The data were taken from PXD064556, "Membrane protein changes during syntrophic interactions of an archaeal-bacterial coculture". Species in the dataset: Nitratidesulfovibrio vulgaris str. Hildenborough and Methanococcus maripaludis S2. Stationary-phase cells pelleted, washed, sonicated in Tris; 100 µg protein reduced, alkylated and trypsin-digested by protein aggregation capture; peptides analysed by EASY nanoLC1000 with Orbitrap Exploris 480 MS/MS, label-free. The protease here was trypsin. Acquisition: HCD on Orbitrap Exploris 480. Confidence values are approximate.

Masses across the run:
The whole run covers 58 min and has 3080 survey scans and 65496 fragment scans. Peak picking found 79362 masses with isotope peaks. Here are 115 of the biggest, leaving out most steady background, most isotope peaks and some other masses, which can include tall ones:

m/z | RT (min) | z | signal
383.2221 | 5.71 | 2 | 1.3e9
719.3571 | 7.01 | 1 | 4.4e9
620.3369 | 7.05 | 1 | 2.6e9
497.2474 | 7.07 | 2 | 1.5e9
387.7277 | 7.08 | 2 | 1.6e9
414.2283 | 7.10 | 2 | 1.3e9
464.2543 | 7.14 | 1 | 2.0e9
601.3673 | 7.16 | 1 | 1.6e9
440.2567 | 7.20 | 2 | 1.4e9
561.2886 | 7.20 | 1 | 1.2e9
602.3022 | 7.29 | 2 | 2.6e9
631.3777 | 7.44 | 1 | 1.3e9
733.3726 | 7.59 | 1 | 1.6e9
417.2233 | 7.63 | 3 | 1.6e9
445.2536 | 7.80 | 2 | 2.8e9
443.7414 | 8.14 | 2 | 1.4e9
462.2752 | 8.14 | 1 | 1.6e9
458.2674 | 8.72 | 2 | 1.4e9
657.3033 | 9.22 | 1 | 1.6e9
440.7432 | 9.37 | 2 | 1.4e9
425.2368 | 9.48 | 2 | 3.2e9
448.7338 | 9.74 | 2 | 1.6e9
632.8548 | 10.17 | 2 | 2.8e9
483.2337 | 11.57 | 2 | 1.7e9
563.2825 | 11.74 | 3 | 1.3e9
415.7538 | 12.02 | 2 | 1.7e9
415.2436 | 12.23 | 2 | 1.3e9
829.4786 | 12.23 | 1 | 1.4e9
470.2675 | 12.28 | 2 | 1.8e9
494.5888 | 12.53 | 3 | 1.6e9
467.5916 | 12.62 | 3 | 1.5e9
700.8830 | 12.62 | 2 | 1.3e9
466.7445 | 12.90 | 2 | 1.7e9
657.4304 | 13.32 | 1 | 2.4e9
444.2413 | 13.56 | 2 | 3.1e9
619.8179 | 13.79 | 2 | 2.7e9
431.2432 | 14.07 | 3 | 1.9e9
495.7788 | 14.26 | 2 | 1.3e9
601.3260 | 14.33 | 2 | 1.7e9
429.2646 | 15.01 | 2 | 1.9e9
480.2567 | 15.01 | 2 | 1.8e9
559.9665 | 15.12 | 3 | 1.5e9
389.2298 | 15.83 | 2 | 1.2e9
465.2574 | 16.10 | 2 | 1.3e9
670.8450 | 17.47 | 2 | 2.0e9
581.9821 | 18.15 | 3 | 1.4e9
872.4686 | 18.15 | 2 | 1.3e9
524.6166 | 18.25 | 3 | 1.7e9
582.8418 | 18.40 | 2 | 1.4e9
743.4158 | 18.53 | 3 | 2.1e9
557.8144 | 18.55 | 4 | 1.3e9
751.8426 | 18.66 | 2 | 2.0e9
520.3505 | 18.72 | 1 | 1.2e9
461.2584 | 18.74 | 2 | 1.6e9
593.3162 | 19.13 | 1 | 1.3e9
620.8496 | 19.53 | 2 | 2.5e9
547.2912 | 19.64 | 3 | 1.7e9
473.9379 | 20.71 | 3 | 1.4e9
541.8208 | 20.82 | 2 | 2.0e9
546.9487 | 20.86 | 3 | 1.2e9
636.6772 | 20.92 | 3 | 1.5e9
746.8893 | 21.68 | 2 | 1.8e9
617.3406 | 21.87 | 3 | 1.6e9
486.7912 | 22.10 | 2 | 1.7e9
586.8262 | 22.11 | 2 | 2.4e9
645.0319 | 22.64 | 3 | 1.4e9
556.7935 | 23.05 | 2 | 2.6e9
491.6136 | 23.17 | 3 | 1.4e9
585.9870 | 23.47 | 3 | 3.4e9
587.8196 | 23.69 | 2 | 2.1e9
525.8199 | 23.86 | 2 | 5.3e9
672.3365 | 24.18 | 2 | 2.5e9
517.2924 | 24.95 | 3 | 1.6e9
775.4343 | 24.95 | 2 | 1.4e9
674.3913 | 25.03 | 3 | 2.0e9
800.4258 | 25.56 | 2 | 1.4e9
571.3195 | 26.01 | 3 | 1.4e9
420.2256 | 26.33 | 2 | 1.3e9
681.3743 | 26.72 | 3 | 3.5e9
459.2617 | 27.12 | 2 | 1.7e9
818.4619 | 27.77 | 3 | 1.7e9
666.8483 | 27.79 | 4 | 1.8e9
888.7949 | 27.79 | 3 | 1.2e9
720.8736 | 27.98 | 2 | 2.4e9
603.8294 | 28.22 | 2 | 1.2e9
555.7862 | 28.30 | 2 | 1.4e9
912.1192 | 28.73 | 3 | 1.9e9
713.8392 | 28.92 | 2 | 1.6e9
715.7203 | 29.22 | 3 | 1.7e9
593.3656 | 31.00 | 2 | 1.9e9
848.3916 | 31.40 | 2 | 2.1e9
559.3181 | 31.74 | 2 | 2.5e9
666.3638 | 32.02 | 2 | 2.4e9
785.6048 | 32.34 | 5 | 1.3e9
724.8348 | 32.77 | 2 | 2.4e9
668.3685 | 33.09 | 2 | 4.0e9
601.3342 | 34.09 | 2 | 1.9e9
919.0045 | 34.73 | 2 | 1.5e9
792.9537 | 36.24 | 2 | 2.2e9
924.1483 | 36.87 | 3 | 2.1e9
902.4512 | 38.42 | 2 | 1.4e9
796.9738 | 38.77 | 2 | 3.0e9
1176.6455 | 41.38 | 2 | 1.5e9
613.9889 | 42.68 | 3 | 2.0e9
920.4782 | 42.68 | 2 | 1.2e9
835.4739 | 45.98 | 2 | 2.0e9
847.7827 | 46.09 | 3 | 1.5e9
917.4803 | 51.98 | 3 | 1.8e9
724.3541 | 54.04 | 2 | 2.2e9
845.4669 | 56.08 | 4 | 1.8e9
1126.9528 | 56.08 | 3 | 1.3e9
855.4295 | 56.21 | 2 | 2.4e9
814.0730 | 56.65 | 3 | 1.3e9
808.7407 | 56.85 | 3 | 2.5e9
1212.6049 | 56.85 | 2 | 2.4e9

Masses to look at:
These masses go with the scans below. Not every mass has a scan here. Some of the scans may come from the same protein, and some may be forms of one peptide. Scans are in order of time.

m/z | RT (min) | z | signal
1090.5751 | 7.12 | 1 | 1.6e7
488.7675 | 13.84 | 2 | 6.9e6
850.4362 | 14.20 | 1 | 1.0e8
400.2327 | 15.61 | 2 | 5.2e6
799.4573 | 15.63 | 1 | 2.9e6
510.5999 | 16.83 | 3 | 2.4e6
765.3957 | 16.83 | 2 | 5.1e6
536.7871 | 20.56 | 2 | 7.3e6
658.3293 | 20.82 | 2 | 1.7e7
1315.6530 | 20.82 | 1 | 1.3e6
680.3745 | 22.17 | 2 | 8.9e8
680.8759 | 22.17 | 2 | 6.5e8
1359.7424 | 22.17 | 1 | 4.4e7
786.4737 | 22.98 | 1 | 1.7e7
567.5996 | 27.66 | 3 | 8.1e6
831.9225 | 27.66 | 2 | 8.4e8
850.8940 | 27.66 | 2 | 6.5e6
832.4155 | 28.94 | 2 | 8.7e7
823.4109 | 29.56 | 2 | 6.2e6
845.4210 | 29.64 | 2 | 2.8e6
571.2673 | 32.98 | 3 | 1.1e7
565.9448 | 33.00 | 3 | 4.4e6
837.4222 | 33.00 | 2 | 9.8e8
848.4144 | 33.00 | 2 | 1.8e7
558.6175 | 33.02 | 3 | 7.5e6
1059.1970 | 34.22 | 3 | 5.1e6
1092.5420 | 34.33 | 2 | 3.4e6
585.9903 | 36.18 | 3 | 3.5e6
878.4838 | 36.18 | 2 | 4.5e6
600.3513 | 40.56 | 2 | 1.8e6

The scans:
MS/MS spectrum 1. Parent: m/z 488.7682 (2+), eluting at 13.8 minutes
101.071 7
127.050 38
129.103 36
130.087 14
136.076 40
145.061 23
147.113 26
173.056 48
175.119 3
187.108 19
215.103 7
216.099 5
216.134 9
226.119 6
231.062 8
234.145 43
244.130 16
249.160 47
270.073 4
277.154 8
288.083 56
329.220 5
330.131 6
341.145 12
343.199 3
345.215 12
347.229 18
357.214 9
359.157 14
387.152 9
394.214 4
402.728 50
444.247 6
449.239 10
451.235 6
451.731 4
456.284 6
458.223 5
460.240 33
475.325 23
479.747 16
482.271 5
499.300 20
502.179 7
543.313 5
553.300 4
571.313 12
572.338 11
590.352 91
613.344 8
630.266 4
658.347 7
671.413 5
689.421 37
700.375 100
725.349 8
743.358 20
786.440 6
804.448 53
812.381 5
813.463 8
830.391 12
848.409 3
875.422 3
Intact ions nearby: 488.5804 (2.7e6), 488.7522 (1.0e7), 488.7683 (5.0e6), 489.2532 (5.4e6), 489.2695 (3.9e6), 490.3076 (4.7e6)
Proposed sequence: YISNPNIR
Match confidence: firm
Interpreted peaks: {"y1": 175.119, "y4": 499.300, "y5": 613.344, "y6": 700.375, "y7": 813.463, "b2": 277.154, "y4-NH3": 482.271, "a2": 249.160, "Y immonium": 136.076}

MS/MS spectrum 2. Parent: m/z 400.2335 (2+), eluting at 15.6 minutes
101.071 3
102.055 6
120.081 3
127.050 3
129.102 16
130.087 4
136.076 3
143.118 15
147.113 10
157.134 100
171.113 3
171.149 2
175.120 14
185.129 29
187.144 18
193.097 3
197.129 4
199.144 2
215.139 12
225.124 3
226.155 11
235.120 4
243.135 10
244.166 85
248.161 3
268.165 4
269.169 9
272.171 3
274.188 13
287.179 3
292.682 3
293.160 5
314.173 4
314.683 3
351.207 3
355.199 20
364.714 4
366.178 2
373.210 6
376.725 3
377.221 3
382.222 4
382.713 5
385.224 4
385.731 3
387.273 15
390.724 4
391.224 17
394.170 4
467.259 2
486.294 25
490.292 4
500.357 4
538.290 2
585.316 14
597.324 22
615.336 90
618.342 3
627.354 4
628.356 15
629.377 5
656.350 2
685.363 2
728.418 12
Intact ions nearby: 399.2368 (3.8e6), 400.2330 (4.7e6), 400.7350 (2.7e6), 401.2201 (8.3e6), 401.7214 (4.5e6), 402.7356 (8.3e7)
Proposed sequence: ALEIEPK
Match confidence: firm
Interpreted peaks: {"y1": 147.113, "y2": 244.166, "y3": 373.210, "y4": 486.294, "y5": 615.336, "y6": 728.418, "y6^2": 364.714, "b2": 185.129, "b3": 314.173, "y1-H2O": 129.102, "y1-NH3": 130.087, "y2-H2O": 226.155, "y3-H2O": 355.199, "y5-H2O": 597.324, "b5-H2O": 538.290, "a2": 157.134, "prec-H2O^2": 391.224, "int LE-CO": 215.139, "int LE-H2O": 225.124, "int LE": 243.135, "E immonium": 102.055}

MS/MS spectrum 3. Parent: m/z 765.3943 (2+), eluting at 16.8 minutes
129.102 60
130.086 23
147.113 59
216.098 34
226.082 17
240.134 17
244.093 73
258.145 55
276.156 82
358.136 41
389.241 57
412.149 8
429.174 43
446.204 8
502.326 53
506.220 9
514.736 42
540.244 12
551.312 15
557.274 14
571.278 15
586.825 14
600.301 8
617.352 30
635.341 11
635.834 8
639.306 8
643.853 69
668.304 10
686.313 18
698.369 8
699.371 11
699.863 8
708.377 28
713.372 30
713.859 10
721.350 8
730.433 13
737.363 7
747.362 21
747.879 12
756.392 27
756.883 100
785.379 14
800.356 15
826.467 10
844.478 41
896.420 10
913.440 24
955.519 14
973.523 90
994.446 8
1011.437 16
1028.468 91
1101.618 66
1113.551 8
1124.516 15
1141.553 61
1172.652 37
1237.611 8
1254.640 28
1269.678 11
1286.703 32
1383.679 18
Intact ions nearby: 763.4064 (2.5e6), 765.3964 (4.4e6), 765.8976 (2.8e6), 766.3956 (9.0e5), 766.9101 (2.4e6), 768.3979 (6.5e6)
Proposed sequence: NENAKENIDIIEK
Match confidence: firm
Interpreted peaks: {"y1": 147.113, "y2": 276.156, "y3": 389.241, "y4": 502.326, "y5": 617.352, "y6": 730.433, "y7": 844.478, "y8": 973.523, "y9": 1101.618, "y9^2": 551.312, "y10": 1172.652, "y10^2": 586.825, "y11": 1286.703, "y11^2": 643.853, "y12^2": 708.377, "b2": 244.093, "b3": 358.136, "b4": 429.174, "b5": 557.274, "b6": 686.313, "b7": 800.356, "b8": 913.440, "b9": 1028.468, "b9^2": 514.736, "b10": 1141.553, "b10^2": 571.278, "b11": 1254.640, "b12": 1383.679, "y1-H2O": 129.102, "y1-NH3": 130.086, "y2-H2O": 258.145, "y7-H2O": 826.467, "y8-H2O": 955.519, "y11-NH3": 1269.678, "y11-NH3^2": 635.341, "y12-H2O^2": 699.371, "y12-NH3^2": 699.863, "b2-H2O": 226.082, "b4-NH3": 412.149, "b5-NH3": 540.244, "b6-H2O": 668.304, "b8-NH3": 896.420, "b9-NH3": 1011.437, "b9-NH3^2": 506.220, "b10-NH3": 1124.516, "b11-NH3": 1237.611, "a2": 216.098, "a10": 1113.551, "prec-H2O^2": 756.392, "prec-NH3^2": 756.883}

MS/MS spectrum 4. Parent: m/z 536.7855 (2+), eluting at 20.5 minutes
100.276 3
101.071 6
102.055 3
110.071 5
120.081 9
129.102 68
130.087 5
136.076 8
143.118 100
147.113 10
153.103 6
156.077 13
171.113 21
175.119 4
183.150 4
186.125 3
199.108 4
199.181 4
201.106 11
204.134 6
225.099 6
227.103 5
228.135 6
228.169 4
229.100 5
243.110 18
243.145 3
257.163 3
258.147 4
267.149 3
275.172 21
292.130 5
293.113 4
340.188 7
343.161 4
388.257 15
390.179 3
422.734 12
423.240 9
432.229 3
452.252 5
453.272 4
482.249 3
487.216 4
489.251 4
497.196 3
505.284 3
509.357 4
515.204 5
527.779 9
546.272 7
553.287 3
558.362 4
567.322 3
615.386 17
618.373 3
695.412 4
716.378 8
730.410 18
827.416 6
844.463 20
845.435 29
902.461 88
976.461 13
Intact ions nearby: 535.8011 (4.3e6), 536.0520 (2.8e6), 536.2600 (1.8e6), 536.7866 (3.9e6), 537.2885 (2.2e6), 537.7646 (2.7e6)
Proposed sequence: GIGDDGGIIGAK
Match confidence: firm
Interpreted peaks: {"y1": 147.113, "y3": 275.172, "y4": 388.257, "y6": 558.362, "y7": 615.386, "y8": 730.410, "y9": 845.435, "y10": 902.461, "b2": 171.113, "b3": 228.135, "b4": 343.161, "y1-H2O": 129.102, "y1-NH3": 130.087, "y3-H2O": 257.163, "y3-NH3": 258.147, "b2-H2O": 153.103, "b6-H2O": 497.196, "a2": 143.118, "prec-H2O^2": 527.779}

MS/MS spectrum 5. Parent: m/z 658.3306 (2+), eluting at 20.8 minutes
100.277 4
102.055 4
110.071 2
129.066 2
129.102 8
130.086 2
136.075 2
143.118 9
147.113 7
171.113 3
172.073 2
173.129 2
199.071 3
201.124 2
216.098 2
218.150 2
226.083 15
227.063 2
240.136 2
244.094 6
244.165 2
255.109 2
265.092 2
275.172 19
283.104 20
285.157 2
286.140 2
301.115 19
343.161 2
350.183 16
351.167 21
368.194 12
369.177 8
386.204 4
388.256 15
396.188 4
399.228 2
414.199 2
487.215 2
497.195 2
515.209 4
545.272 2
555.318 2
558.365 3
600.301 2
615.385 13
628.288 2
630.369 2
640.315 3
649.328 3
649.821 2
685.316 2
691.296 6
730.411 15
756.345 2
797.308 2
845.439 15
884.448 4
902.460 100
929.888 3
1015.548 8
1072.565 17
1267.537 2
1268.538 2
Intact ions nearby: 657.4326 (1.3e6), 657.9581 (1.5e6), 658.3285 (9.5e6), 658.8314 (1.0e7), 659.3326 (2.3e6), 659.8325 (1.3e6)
Against scan 4, the neutral mass is about 243.09 Da heavier. Shared peaks include scan 4's y1, y3, y4, y6, y7, y8, y9 and y10. Moved by the same mass: scan 4's b2 to 414.199 (b4 here).
Proposed sequence: ENGIGDDGGIIGAK
Match confidence: firm
Interpreted peaks: {"y1": 147.113, "y2": 218.150, "y3": 275.172, "y4": 388.256, "y6": 558.365, "y7": 615.385, "y8": 730.411, "y9": 845.439, "y10": 902.460, "y11": 1015.548, "y12": 1072.565, "b2": 244.094, "b3": 301.115, "b4": 414.199, "y1-H2O": 129.102, "y1-NH3": 130.086, "y2-NH3": 201.124, "y10-H2O": 884.448, "b2-H2O": 226.083, "b3-H2O": 283.104, "b4-H2O": 396.188, "b9-H2O": 797.308, "a1": 102.055, "a2": 216.098, "a4": 386.204, "prec-H2O^2": 649.328, "prec-NH3^2": 649.821, "int GA": 129.066, "int GI-CO": 143.118, "int GI": 171.113, "int NG": 172.073, "int NGI": 285.157, "int IGD": 286.140, "int GIGD": 343.161}

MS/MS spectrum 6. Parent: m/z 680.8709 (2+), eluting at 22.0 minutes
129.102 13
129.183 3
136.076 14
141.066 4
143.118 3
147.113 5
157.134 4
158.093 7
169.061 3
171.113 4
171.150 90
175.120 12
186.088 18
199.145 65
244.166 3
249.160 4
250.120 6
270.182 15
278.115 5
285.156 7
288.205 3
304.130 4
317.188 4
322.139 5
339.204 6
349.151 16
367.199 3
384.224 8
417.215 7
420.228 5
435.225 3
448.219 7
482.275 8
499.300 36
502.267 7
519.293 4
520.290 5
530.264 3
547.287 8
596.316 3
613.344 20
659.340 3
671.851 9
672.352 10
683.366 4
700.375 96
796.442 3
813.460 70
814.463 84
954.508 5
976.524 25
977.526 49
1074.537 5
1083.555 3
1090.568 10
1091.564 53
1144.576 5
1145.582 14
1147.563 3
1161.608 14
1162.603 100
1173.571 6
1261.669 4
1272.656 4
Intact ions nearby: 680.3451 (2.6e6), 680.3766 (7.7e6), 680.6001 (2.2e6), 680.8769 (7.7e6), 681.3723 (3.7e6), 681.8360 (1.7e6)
Proposed sequence: VVANYISNPNIR via the M+1 peak
Match confidence: good
Interpreted peaks: {"y1": 175.120, "y2": 288.205, "y4": 499.300, "y5": 613.344, "y6": 700.375, "y7": 813.460, "y8": 976.524, "y9": 1090.568, "y10": 1161.608, "b2": 199.145, "b3": 270.182, "b4": 384.224, "b5": 547.287, "y1-NH3": 158.093, "y4-NH3": 482.275, "y5-NH3": 596.316, "y10-NH3": 1144.576, "b4-NH3": 367.199, "b5-NH3": 530.264, "a2": 171.150, "a5": 519.293, "int VA-CO": 143.118, "int VA": 171.113, "int AN": 186.088, "int NY-CO": 250.120, "int NY": 278.115, "int VAN": 285.156, "int ANY": 349.151, "int VANY": 448.219, "Y immonium": 136.076, "y7 M+1": 814.463, "y8 M+1": 977.526, "y9 M+1": 1091.564, "y10-NH3 M+1": 1145.582, "y10 M+1": 1162.603}

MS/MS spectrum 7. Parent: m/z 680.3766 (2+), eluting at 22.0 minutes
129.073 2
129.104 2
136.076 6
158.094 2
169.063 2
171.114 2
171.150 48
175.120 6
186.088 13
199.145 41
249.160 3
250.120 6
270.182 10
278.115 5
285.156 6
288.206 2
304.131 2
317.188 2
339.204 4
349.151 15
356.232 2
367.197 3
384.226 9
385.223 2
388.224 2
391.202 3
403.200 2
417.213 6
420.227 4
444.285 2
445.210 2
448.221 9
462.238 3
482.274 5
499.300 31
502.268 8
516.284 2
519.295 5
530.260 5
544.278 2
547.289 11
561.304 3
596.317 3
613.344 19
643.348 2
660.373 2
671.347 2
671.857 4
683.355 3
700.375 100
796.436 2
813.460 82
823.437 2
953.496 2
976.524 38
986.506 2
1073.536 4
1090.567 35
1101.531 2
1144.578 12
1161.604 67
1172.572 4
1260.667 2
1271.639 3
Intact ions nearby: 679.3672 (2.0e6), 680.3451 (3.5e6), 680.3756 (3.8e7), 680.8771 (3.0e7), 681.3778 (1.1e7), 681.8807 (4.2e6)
Against scan 1, this peptide measures about 383.22 Da heavier. Shared peaks include that scan's y1, y4, y5, y6 and y7. Moved by the same mass: scan 1's b2 to 660.373 (b6 here).
Proposed sequence: VVANYISNPNIR
Match confidence: firm
Interpreted peaks: {"y1": 175.120, "y2": 288.206, "y4": 499.300, "y5": 613.344, "y6": 700.375, "y7": 813.460, "y8": 976.524, "y9": 1090.567, "y10": 1161.604, "y11": 1260.667, "b2": 199.145, "b3": 270.182, "b4": 384.226, "b5": 547.289, "b6": 660.373, "y1-NH3": 158.094, "y3-NH3": 385.223, "y4-NH3": 482.274, "y5-NH3": 596.317, "y6-NH3": 683.355, "y7-NH3": 796.436, "y9-NH3": 1073.536, "y10-NH3": 1144.578, "b4-NH3": 367.197, "b5-NH3": 530.260, "b6-NH3": 643.348, "a2": 171.150, "a4": 356.232, "a5": 519.295, "prec-NH3^2": 671.857, "int VA": 171.114, "int AN": 186.088, "int NY-CO": 250.120, "int NY": 278.115, "int VAN": 285.156, "int ANY": 349.151, "int NYI": 391.202, "int VANY": 448.221, "int ANYI": 462.238, "Y immonium": 136.076}

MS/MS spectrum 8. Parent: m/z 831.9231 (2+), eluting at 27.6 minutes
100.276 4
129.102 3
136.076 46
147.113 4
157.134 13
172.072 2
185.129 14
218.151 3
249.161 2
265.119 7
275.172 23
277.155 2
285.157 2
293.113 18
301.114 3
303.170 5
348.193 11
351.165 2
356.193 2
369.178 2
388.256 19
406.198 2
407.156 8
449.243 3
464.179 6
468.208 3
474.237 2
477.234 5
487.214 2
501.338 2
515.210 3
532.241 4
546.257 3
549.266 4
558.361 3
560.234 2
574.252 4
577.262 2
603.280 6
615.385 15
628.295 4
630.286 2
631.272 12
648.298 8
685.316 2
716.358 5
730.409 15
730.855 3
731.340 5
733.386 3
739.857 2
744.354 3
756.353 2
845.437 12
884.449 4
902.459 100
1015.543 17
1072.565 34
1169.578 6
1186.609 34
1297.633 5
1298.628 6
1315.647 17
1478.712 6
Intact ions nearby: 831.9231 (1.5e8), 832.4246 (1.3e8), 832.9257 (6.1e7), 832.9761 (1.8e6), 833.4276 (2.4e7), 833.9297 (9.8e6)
Relative to scan 5, this peptide measures about 347.18 Da heavier. The peaks in common include scan 5's y4, y6, y7, y8, y9, y10, y11 and y12. Moved by the same mass: scan 5's b3 to 648.298 (b6 here).
Proposed sequence: ALYENGIGDDGGIIGAK
Match confidence: firm
Interpreted peaks: {"y1": 147.113, "y2": 218.151, "y3": 275.172, "y4": 388.256, "y5": 501.338, "y6": 558.361, "y7": 615.385, "y8": 730.409, "y9": 845.437, "y10": 902.459, "y11": 1015.543, "y12": 1072.565, "y13": 1186.609, "y14": 1315.647, "y15": 1478.712, "y15^2": 739.857, "b2": 185.129, "b3": 348.193, "b4": 477.234, "b6": 648.298, "y1-H2O": 129.102, "y10-H2O": 884.449, "y13-NH3": 1169.578, "y14-H2O": 1297.633, "y14-NH3": 1298.628, "y15-H2O^2": 730.855, "y15-NH3^2": 731.340, "b5-NH3": 574.252, "b6-H2O": 630.286, "b6-NH3": 631.272, "b7-NH3": 744.354, "a2": 157.134, "a4": 449.243, "int NG": 172.072, "int LY-CO": 249.161, "int YE-CO": 265.119, "int LY": 277.155, "int NGI": 285.157, "int YE": 293.113, "int ENG": 301.114, "int LYE": 406.198, "int YEN": 407.156, "int YENG": 464.179, "Y immonium": 136.076}

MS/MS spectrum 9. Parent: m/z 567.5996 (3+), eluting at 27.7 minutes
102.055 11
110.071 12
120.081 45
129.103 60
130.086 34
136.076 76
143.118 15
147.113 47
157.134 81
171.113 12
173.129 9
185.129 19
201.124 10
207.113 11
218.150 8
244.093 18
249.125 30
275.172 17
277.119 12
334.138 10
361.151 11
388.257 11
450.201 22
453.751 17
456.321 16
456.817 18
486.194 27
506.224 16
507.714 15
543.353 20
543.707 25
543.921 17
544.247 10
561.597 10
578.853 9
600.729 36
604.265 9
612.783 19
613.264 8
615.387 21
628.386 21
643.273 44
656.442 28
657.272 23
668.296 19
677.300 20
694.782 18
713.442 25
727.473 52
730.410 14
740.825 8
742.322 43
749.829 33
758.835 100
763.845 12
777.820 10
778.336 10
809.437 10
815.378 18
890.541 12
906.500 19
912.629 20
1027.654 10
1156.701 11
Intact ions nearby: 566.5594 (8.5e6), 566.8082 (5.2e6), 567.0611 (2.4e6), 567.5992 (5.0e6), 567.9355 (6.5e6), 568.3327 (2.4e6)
Relative to scan 8, this peptide measures about 37.95 Da heavier. Recurring here: scan 8's b2, y1, y2, y3, y4, y7 and y8. Moved by the same mass, divided by the ion's charge: that scan's y15^2 to 758.835.
Proposed sequence: ALYENGIGDDGGIIGAK + a calcium ion in place of two protons (+37.947 Da) (site open)
Match confidence: good
Interpreted peaks: {"y1": 147.113, "y2": 218.150, "y3": 275.172, "y4": 388.257, "y7": 615.387, "y8": 730.410, "y13^2": 612.783, "y14^2": 677.300, "y15^2": 758.835, "y15^3": 506.224, "y16^2": 815.378, "y16^3": 543.921, "b2": 185.129, "y1-H2O": 129.103, "y1-NH3": 130.086, "y2-NH3": 201.124, "y13-NH3^2": 604.265, "y14-H2O^2": 668.296, "y15-H2O^2": 749.829, "a2": 157.134, "prec-H2O^3": 561.597, "E immonium": 102.055, "Y immonium": 136.076}

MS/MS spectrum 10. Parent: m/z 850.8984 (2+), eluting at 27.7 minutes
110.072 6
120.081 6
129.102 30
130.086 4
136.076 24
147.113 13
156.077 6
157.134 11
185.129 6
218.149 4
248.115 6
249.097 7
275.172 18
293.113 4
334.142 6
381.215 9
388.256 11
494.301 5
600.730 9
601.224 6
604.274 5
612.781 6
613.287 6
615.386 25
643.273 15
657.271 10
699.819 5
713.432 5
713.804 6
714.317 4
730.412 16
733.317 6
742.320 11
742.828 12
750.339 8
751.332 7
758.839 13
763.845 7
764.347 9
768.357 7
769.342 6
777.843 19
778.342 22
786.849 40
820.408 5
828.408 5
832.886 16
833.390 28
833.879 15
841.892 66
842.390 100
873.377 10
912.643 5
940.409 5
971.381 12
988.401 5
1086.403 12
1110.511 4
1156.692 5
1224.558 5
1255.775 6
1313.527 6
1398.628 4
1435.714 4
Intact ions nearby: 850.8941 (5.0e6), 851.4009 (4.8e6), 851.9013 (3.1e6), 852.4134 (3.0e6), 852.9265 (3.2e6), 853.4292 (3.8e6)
The same neutral mass as scan 9, at another charge and at about the same time. Shared peaks include that scan's y1, y2, y3, y4, y7, y8, y13^2 and y15^2.
Proposed sequence: ALYENGIGDDGGIIGAK plus a calcium ion in place of two protons (+37.947 Da), site not determined
Match confidence: good
Interpreted peaks: {"y1": 147.113, "y2": 218.149, "y3": 275.172, "y4": 388.256, "y7": 615.386, "y8": 730.412, "y10": 940.409, "y12": 1110.511, "y13": 1224.558, "y13^2": 612.781, "y15^2": 758.839, "b2": 185.129, "b9": 971.381, "b10": 1086.403, "b13": 1313.527, "y1-H2O": 129.102, "y1-NH3": 130.086, "y13-NH3^2": 604.274, "a2": 157.134, "prec-H2O^2": 841.892, "prec-NH3^2": 842.390, "int YE": 293.113, "Y immonium": 136.076, "y13^2 M+1": 613.287}

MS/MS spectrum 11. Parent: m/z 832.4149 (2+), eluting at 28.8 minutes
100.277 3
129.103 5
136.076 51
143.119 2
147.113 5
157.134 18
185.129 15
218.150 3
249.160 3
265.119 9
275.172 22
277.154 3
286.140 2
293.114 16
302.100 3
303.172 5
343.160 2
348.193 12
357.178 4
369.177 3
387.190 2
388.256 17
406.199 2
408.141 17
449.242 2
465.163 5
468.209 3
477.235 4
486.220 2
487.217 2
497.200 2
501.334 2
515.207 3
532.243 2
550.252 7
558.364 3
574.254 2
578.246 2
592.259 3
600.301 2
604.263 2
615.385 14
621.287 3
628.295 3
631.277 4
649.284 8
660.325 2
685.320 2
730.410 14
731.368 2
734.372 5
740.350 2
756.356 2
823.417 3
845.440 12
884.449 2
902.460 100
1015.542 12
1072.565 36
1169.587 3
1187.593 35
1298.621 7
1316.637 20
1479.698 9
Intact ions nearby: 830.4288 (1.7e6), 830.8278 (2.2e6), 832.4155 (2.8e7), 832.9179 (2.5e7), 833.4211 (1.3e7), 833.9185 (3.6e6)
Relative to scan 8, the neutral mass is about 0.98 Da heavier. Shared peaks include that scan's y4, y6, y7, y8, y9, y10, y11 and y12. Shifted by that mass, divided by the ion's charge: that scan's b6 to 649.284, y13 to 1187.593, y14 to 1316.637, y15 to 1479.698, y15^2 to 740.350.
Proposed sequence: ALYEN[Deamidated]GIGDDGGIIGAK
Match confidence: firm
Interpreted peaks: {"y1": 147.113, "y2": 218.150, "y3": 275.172, "y4": 388.256, "y6": 558.364, "y7": 615.385, "y8": 730.410, "y9": 845.440, "y10": 902.460, "y11": 1015.542, "y12": 1072.565, "y13": 1187.593, "y14": 1316.637, "y15": 1479.698, "y15^2": 740.350, "b2": 185.129, "b3": 348.193, "b4": 477.235, "b5": 592.259, "b6": 649.284, "y1-H2O": 129.103, "y10-H2O": 884.449, "y13-H2O": 1169.587, "y14-H2O": 1298.621, "b5-H2O": 574.254, "b6-H2O": 631.277, "a2": 157.134, "a4": 449.242, "a6": 621.287, "int LY-CO": 249.160, "int YE-CO": 265.119, "int LY": 277.154, "int N[Deamidated]GI": 286.140, "int YE": 293.114, "int EN[Deamidated]G": 302.100, "int N[Deamidated]GIG": 343.160, "int LYE": 406.199, "int YEN[Deamidated]": 408.141, "int YEN[Deamidated]G": 465.163, "Y immonium": 136.076}

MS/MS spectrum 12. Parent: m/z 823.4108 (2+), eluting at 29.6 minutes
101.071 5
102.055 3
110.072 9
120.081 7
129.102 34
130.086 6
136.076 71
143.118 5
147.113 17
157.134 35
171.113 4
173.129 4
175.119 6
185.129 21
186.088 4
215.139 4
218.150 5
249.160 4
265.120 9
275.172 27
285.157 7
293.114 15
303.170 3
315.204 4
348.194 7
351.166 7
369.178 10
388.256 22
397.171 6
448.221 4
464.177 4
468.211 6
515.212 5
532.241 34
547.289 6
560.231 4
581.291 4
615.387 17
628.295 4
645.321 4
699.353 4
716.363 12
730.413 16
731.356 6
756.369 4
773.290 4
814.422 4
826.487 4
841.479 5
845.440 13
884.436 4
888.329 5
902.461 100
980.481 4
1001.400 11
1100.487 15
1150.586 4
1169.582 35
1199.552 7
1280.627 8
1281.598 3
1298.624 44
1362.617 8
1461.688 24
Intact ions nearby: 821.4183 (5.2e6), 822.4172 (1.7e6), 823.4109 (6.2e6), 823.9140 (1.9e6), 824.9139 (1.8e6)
Against scan 8, the neutral mass is about 17.02 Da lighter. Recurring here: that scan's y1, y2, y3, y4, y7, y8, y9 and y10. Moved by the same mass: scan 8's y13 to 1169.582, y14 to 1298.624, y15 to 1461.688.
Proposed sequence: ALYEN[Ammonia-loss]GIGDDGGIIGAK
Match confidence: fair
Interpreted peaks: {"y1": 147.113, "y2": 218.150, "y3": 275.172, "y4": 388.256, "y7": 615.387, "y8": 730.413, "y9": 845.440, "y10": 902.461, "y13": 1169.582, "y14": 1298.624, "y15": 1461.688, "b2": 185.129, "b3": 348.194, "y1-H2O": 129.102, "y1-NH3": 130.086, "y14-H2O": 1280.627, "y14-NH3": 1281.598, "a2": 157.134, "int GI-CO": 143.118, "int GI": 171.113, "int YE-CO": 265.120, "int YE": 293.114, "int EN[Ammonia-loss]GI": 397.171, "E immonium": 102.055, "Y immonium": 136.076}

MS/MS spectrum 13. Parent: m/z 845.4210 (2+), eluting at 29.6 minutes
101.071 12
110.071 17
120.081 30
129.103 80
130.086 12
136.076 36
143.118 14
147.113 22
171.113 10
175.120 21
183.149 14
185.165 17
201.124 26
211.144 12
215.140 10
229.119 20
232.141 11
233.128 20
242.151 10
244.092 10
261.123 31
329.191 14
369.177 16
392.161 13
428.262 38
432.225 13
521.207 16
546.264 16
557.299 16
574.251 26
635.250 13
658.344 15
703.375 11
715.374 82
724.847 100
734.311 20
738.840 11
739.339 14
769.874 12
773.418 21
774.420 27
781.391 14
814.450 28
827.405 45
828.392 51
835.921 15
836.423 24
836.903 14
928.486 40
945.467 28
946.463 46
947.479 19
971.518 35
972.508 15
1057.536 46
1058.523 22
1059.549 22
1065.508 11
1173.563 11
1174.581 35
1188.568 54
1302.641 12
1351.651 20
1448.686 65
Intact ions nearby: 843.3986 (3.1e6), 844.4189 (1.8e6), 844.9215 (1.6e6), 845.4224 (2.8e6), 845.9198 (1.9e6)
Proposed sequence: GAIPFM[Oxidation]ENVGTEPVGR
Match confidence: firm
Interpreted peaks: {"y1": 175.120, "y2": 232.141, "y4": 428.262, "y5": 557.299, "y7": 715.374, "y8": 814.450, "y9": 928.486, "y10": 1057.536, "y13": 1448.686, "y13^2": 724.847, "y14^2": 781.391, "b3": 242.151, "a2": 101.071, "prec-H2O^2": 836.423, "prec-NH3^2": 836.903, "int PFM[Oxidation]E": 521.207, "int PFM[Oxidation]EN": 635.250, "F immonium": 120.081}

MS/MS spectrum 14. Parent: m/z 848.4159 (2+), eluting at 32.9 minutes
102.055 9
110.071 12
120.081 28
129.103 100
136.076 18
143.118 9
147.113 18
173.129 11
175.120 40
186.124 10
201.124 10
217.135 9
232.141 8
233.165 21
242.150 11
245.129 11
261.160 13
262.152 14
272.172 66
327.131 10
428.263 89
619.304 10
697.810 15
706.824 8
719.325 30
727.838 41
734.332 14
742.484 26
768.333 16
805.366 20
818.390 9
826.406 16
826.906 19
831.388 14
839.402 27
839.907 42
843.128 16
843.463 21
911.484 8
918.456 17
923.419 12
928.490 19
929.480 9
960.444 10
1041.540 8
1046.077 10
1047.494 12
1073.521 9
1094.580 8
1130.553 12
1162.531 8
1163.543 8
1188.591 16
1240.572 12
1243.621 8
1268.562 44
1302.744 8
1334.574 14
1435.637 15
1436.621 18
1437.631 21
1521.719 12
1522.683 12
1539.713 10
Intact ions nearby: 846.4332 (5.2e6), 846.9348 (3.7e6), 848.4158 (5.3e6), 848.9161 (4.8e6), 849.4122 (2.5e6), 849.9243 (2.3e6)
Proposed sequence: not identified

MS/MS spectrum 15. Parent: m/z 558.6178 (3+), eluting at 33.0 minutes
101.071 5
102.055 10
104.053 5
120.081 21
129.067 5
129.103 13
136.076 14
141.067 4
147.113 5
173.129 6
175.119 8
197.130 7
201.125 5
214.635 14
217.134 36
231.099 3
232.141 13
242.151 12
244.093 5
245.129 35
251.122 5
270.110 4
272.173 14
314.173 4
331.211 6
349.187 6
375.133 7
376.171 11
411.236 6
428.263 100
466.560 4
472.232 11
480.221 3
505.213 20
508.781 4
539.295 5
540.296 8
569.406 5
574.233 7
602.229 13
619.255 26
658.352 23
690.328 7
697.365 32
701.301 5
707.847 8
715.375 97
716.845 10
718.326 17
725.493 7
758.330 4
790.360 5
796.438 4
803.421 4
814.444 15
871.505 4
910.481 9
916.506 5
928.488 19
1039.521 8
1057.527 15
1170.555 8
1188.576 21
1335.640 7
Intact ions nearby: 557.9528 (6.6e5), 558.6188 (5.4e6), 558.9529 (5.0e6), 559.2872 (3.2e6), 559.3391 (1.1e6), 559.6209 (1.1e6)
Relative to scan 13, the neutral mass is about 16.00 Da lighter. The peaks in common include scan 13's b3, y1, y2, y4, y7, y8, y9 and y10. Moved by the same mass, divided by the ion's charge: that scan's y13^2 to 716.845.
Proposed sequence: GAIPFMENVGTEPVGR
Match confidence: firm
Interpreted peaks: {"y1": 175.119, "y2": 232.141, "y3": 331.211, "y4": 428.263, "y4^2": 214.635, "y6": 658.352, "y7": 715.375, "y8": 814.444, "y9": 928.488, "y10": 1057.527, "y11": 1188.576, "y12": 1335.640, "y13^2": 716.845, "b2": 129.067, "b3": 242.151, "y4-NH3": 411.236, "y5-H2O": 539.295, "y7-H2O": 697.365, "y7-H2O^2": 349.187, "y8-H2O": 796.438, "y9-H2O": 910.481, "y10-H2O": 1039.521, "y11-H2O": 1170.555, "y13-H2O^2": 707.847, "a2": 101.071, "int PV": 197.130, "int PF-CO": 217.134, "int TE": 231.099, "int EN": 244.093, "int PF": 245.129, "int MEN": 375.133, "int PFM": 376.171, "int PFME": 505.213, "int PFMEN": 619.255, "int PFMENV": 718.326, "E immonium": 102.055, "M immonium": 104.053, "F immonium": 120.081}

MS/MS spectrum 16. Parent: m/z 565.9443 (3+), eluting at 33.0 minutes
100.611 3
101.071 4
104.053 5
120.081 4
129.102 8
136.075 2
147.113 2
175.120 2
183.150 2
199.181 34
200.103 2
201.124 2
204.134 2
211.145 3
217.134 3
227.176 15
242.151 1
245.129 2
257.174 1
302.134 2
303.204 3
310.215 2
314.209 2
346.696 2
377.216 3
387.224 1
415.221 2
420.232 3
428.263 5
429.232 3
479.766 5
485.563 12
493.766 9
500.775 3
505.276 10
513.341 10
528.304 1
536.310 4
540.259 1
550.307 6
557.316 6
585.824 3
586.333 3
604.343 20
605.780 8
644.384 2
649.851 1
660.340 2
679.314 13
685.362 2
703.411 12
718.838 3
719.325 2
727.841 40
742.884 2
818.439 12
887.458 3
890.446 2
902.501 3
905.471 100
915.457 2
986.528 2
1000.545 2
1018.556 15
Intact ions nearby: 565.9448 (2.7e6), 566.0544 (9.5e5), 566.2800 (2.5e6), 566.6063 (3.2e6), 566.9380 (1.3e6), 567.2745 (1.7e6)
Proposed sequence: GAIPFMENVGTEPVGR and a sodium ion in place of a proton (+21.982 Da), position not fixed by the fragments
Match confidence: tentative
Interpreted peaks: {"y1": 175.120, "y4": 428.263, "y10^2": 540.259, "y11^2": 605.780, "y12^2": 679.314, "y13^2": 727.841, "y13^3": 485.563, "b3": 242.151, "y13-H2O^2": 718.838, "y13-NH3^2": 719.325, "a2": 101.071, "M immonium": 104.053, "F immonium": 120.081}

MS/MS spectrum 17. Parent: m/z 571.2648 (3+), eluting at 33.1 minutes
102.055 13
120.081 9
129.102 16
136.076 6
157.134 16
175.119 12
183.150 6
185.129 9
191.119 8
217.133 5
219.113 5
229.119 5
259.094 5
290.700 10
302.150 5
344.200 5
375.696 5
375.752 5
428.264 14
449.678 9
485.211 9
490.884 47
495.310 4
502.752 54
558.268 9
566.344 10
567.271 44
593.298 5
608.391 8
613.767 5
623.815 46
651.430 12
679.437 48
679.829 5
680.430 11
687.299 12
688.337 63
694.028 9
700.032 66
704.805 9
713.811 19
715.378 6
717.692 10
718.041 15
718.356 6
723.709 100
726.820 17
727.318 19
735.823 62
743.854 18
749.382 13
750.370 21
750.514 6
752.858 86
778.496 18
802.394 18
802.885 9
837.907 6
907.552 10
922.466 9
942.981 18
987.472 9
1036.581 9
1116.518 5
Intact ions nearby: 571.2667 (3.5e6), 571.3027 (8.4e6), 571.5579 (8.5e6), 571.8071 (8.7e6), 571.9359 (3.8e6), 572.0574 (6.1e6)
Proposed sequence: GAIPFMENVGTEPVGR with a calcium ion in place of two protons (+37.947 Da) (unlocalised)
Match confidence: tentative
Interpreted peaks: {"y1": 175.119, "y4": 428.264, "y7": 715.378, "y11^2": 613.767, "y12^2": 687.299, "y13^2": 735.823, "y13^3": 490.884, "y13-H2O^2": 726.820, "y13-NH3^2": 727.318, "E immonium": 102.055, "F immonium": 120.081}

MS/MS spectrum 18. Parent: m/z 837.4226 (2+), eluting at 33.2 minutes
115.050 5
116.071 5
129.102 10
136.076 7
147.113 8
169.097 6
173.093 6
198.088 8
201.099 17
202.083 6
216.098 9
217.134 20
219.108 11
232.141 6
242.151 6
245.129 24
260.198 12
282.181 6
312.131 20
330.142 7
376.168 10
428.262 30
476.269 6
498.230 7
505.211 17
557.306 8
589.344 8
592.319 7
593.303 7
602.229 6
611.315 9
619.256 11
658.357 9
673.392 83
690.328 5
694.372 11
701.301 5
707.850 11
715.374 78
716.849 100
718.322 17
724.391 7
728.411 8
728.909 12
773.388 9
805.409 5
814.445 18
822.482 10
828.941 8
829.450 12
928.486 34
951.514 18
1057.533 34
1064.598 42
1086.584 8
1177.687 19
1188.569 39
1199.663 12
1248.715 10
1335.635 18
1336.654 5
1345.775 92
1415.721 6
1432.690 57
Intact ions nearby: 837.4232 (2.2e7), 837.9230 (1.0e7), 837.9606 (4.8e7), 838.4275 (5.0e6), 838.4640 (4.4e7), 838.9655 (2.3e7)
The same neutral mass as scan 15, at another charge and at about the same time. The peaks in common include scan 15's y6, y7, y8, y9, y10, y11, y12 and y13^2.
Proposed sequence: GAIPFMENVGTEPVGR
Match confidence: firm
Interpreted peaks: {"y2": 232.141, "y4": 428.262, "y5": 557.306, "y6": 658.357, "y7": 715.374, "y8": 814.445, "y9": 928.486, "y10": 1057.533, "y11": 1188.569, "y12": 1335.635, "y13": 1432.690, "y13^2": 716.849, "y14^2": 773.388, "b3": 242.151, "y13-H2O^2": 707.850, "int PF-CO": 217.134, "int PF": 245.129, "int AIP": 282.181, "int PFM": 376.168, "int PFME": 505.211, "int PFMEN": 619.256, "int PFMENV": 718.322}
Another precursor seems to contribute: GGSQPAIIEKFASEIK, charge 2, m/z 837.96; its peaks: b2 115.050, y1 147.113, b3 202.083, y2 260.198, b4 330.142, y4 476.269, b6 498.230, b7 611.315, y8 951.514, y9 1064.598, y10 1177.687, y11 1248.715, y12 1345.775, b14 1415.721

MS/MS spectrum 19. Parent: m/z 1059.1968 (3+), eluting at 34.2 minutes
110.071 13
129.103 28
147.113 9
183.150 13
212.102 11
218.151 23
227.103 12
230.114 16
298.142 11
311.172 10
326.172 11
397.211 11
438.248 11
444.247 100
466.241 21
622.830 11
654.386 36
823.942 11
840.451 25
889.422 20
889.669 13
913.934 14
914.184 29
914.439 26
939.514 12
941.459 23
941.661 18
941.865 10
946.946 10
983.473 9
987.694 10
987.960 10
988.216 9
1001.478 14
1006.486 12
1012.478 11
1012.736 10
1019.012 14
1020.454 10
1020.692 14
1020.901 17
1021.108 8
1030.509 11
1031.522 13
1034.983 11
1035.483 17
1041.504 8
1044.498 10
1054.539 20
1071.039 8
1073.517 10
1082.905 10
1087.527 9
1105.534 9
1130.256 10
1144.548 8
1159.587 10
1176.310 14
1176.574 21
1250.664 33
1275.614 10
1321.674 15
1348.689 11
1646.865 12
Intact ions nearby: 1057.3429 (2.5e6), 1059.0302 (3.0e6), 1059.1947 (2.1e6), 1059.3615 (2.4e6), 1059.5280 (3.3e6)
Proposed sequence: no reliable match

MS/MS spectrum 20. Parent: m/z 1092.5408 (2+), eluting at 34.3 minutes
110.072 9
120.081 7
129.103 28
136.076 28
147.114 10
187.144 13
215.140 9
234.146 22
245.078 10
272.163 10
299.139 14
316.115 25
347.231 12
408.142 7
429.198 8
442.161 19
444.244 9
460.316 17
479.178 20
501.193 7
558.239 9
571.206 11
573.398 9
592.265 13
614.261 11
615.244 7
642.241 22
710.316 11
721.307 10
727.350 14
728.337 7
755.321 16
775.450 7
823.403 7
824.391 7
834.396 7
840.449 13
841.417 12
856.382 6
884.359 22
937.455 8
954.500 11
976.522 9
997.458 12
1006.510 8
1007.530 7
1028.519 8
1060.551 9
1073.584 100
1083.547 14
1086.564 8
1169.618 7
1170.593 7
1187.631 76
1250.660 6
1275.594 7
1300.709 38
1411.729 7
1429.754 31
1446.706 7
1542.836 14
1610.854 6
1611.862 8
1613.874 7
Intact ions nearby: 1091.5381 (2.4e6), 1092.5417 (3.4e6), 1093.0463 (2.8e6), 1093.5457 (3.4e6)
Proposed sequence: YYDEALEINPSNSDILISK
Match confidence: firm
Interpreted peaks: {"y1": 147.114, "y2": 234.146, "y3": 347.231, "y4": 460.316, "y5": 573.398, "y7": 775.450, "y9": 976.522, "y10": 1073.584, "y11": 1187.631, "y12": 1300.709, "y13": 1429.754, "y14": 1542.836, "y15": 1613.874, "b3": 442.161, "b4": 571.206, "b5": 642.241, "b6": 755.321, "b7": 884.359, "b8": 997.458, "y1-H2O": 129.103, "y11-H2O": 1169.618, "y11-NH3": 1170.593, "y13-H2O": 1411.729, "a2": 299.139, "prec-H2O^2": 1083.547, "int DE": 245.078, "int DEA": 316.115, "int YDE": 408.142, "int DEAL": 429.198, "int YDEA": 479.178, "int PSNSD": 501.193, "Y immonium": 136.076}

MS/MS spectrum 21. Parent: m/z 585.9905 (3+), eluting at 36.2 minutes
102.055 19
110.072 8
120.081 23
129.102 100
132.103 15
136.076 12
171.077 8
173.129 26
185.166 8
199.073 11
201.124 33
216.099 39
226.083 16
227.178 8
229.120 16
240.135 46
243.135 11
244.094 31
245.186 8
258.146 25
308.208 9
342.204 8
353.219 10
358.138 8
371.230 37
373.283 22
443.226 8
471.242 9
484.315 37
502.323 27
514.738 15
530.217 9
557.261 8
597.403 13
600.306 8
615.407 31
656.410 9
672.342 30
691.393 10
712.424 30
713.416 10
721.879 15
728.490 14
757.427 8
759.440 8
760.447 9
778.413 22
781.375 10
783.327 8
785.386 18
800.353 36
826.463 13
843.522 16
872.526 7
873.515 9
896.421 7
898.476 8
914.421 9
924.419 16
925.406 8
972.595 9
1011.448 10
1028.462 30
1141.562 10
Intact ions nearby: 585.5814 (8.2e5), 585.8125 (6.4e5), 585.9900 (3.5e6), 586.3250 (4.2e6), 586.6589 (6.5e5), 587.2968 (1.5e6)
Against scan 3, this peptide measures about 226.18 Da heavier. Shared peaks include that scan's b2, b3, b5, b7, b9, b9^2 and b10. Shifted by that mass: scan 3's y1 to 373.283 (y3 here), y2 to 502.323 (y4 here), y3 to 615.407 (y5 here), y4 to 728.490 (y6 here), y5 to 843.522 (y7 here).
Proposed sequence: NENAKENIDIIEKII
Match confidence: firm
Interpreted peaks: {"y1": 132.103, "y2": 245.186, "y3": 373.283, "y4": 502.323, "y5": 615.407, "y5^2": 308.208, "y6": 728.490, "y7": 843.522, "b2": 244.094, "b3": 358.138, "b5": 557.261, "b7": 800.353, "b9": 1028.462, "b9^2": 514.738, "b10": 1141.562, "y2-H2O": 227.178, "y4-H2O": 484.315, "y5-H2O": 597.403, "y12-NH3^2": 691.393, "b2-H2O": 226.083, "b7-NH3": 783.327, "b8-NH3": 896.421, "b9-NH3": 1011.448, "a2": 216.099, "int IDI": 342.204, "int IEK-H2O": 353.219, "int IEK": 371.230, "int ENAK": 443.226, "E immonium": 102.055}

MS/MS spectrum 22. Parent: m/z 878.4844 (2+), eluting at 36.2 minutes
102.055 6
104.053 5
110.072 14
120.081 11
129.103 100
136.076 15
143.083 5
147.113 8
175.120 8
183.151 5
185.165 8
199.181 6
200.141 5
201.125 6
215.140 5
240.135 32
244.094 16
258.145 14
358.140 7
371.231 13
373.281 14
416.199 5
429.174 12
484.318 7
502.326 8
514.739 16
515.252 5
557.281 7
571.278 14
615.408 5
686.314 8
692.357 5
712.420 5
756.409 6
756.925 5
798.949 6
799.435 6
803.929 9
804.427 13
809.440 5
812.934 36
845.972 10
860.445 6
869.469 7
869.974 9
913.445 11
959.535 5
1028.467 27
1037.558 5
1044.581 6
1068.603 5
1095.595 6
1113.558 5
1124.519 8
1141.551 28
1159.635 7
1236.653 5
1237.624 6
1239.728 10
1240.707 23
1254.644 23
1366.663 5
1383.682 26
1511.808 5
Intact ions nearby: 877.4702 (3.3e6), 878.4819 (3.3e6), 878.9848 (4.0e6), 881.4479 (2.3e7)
Same neutral mass as scan 21, in a different charge state and at about the same time. Recurring here: scan 21's b2, b3, b9, b9^2, b10, y3, y4 and y5.
Proposed sequence: NENAKENIDIIEKII
Match confidence: firm
Interpreted peaks: {"y3": 373.281, "y4": 502.326, "y5": 615.408, "b2": 244.094, "b3": 358.140, "b4": 429.174, "b6": 686.314, "b8": 913.445, "b9": 1028.467, "b9^2": 514.739, "b10": 1141.551, "b10^2": 571.278, "b11": 1254.644, "b12": 1383.682, "b14^2": 812.934, "y4-H2O": 484.318, "b10-NH3": 1124.519, "b11-NH3": 1237.624, "b12-NH3": 1366.663, "b14-H2O^2": 803.929, "b14-NH3^2": 804.427, "a10": 1113.558, "prec-H2O^2": 869.469, "prec-NH3^2": 869.974, "int AK": 200.141, "int KE-H2O": 240.135, "int KE": 258.145, "int IEK": 371.231, "E immonium": 102.055}

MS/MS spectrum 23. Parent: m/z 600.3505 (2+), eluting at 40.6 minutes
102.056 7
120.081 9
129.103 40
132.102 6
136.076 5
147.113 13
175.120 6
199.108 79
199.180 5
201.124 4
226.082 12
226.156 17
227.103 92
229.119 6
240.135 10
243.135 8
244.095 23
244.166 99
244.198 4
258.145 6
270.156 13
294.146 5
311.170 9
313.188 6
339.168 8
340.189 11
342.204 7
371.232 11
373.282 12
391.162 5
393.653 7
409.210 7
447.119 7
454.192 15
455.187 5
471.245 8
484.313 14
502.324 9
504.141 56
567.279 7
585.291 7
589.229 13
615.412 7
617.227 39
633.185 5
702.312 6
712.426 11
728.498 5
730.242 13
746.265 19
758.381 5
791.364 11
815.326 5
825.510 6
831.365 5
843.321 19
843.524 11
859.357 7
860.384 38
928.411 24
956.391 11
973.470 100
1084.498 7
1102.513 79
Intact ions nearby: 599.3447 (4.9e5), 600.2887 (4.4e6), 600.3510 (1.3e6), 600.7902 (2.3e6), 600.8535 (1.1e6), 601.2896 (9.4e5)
Compared with scan 21, this peptide measures about 556.26 Da lighter. Recurring here: scan 21's y1, y3, y4, y5, y6 and y7. Shifted by that mass: that scan's b7 to 244.095 (b2 here), b10 to 585.291 (b5 here).
Proposed sequence: ENIDIIEKII
Match confidence: good
Interpreted peaks: {"y1": 132.102, "y3": 373.282, "y4": 502.324, "y5": 615.412, "y6": 728.498, "y7": 843.524, "b2": 244.095, "b5": 585.291, "y4-H2O": 484.313, "y7-H2O": 825.510, "b2-H2O": 226.082, "b3-H2O": 339.168, "b4-H2O": 454.192, "b4-NH3": 455.187, "b5-H2O": 567.279, "a1": 102.056}

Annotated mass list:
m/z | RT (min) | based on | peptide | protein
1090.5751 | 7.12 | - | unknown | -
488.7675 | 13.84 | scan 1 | YISNPNIR | mtrA
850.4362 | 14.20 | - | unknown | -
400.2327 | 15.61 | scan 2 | ALEIEPK | Uncharacterized protein (Q6M0J4)
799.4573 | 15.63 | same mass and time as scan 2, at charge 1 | ALEIEPK | Uncharacterized protein (Q6M0J4)
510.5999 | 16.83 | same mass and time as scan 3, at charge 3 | NENAKENIDIIEK | Uncharacterized protein (Q6M0J4)
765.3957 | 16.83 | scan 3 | NENAKENIDIIEK | Uncharacterized protein (Q6M0J4)
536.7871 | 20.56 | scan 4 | GIGDDGGIIGAK | mtrA
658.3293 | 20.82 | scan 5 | ENGIGDDGGIIGAK | mtrA
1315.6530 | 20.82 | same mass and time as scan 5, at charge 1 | ENGIGDDGGIIGAK | mtrA
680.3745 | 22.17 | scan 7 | VVANYISNPNIR | mtrA
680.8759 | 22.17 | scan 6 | VVANYISNPNIR via the M+1 peak | mtrA
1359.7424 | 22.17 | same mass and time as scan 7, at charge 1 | VVANYISNPNIR | mtrA
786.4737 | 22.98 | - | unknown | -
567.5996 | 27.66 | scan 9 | ALYENGIGDDGGIIGAK + a calcium ion in place of two protons (+37.947 Da) (site open) | mtrA
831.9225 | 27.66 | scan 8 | ALYENGIGDDGGIIGAK | mtrA
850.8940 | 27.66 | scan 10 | ALYENGIGDDGGIIGAK with a calcium ion in place of two protons (+37.947 Da) (unlocalised) | mtrA
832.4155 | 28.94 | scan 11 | ALYEN[Deamidated]GIGDDGGIIGAK | mtrA
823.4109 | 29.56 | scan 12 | ALYEN[Ammonia-loss]GIGDDGGIIGAK (uncertain) | mtrA, if the peptide is right
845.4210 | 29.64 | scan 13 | GAIPFM[Oxidation]ENVGTEPVGR | mtrA
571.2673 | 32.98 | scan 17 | GAIPFMENVGTEPVGR with a calcium ion in place of two protons (+37.947 Da); the site is not settled (only a guess) | mtrA, if the peptide is right
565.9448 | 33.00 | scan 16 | GAIPFMENVGTEPVGR, carrying a sodium ion in place of a proton (+21.982 Da) at an undetermined site (only a guess) | mtrA, if the peptide is right
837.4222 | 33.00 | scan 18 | GAIPFMENVGTEPVGR | mtrA
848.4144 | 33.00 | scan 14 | unknown | -
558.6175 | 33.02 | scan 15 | GAIPFMENVGTEPVGR | mtrA
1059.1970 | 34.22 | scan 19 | unknown | -
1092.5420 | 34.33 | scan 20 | YYDEALEINPSNSDILISK | Uncharacterized protein (Q6M0J4)
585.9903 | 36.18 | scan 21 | NENAKENIDIIEKII | Uncharacterized protein (Q6M0J4)
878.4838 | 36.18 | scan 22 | NENAKENIDIIEKII | Uncharacterized protein (Q6M0J4)
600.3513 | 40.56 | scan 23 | ENIDIIEKII | Uncharacterized protein (Q6M0J4)

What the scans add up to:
- Scans 1, 4, 5, 6, 7, 8, 9, 10, 11, 13, 15 and 18: 6 peptides of Tetrahydromethanopterin S-methyltransferase subunit A (mtrA, Q6LWZ0). These scans cover residues 62-73 and 93-125 of its 239 residues. Scans 12, 16 and 17 may belong here too.
- Scans 2, 3, 20, 21, 22 and 23: 5 peptides of Uncharacterized protein (MMP0276, Q6M0J4). These scans cover residues 251-269 and 323-344 of its 344 residues.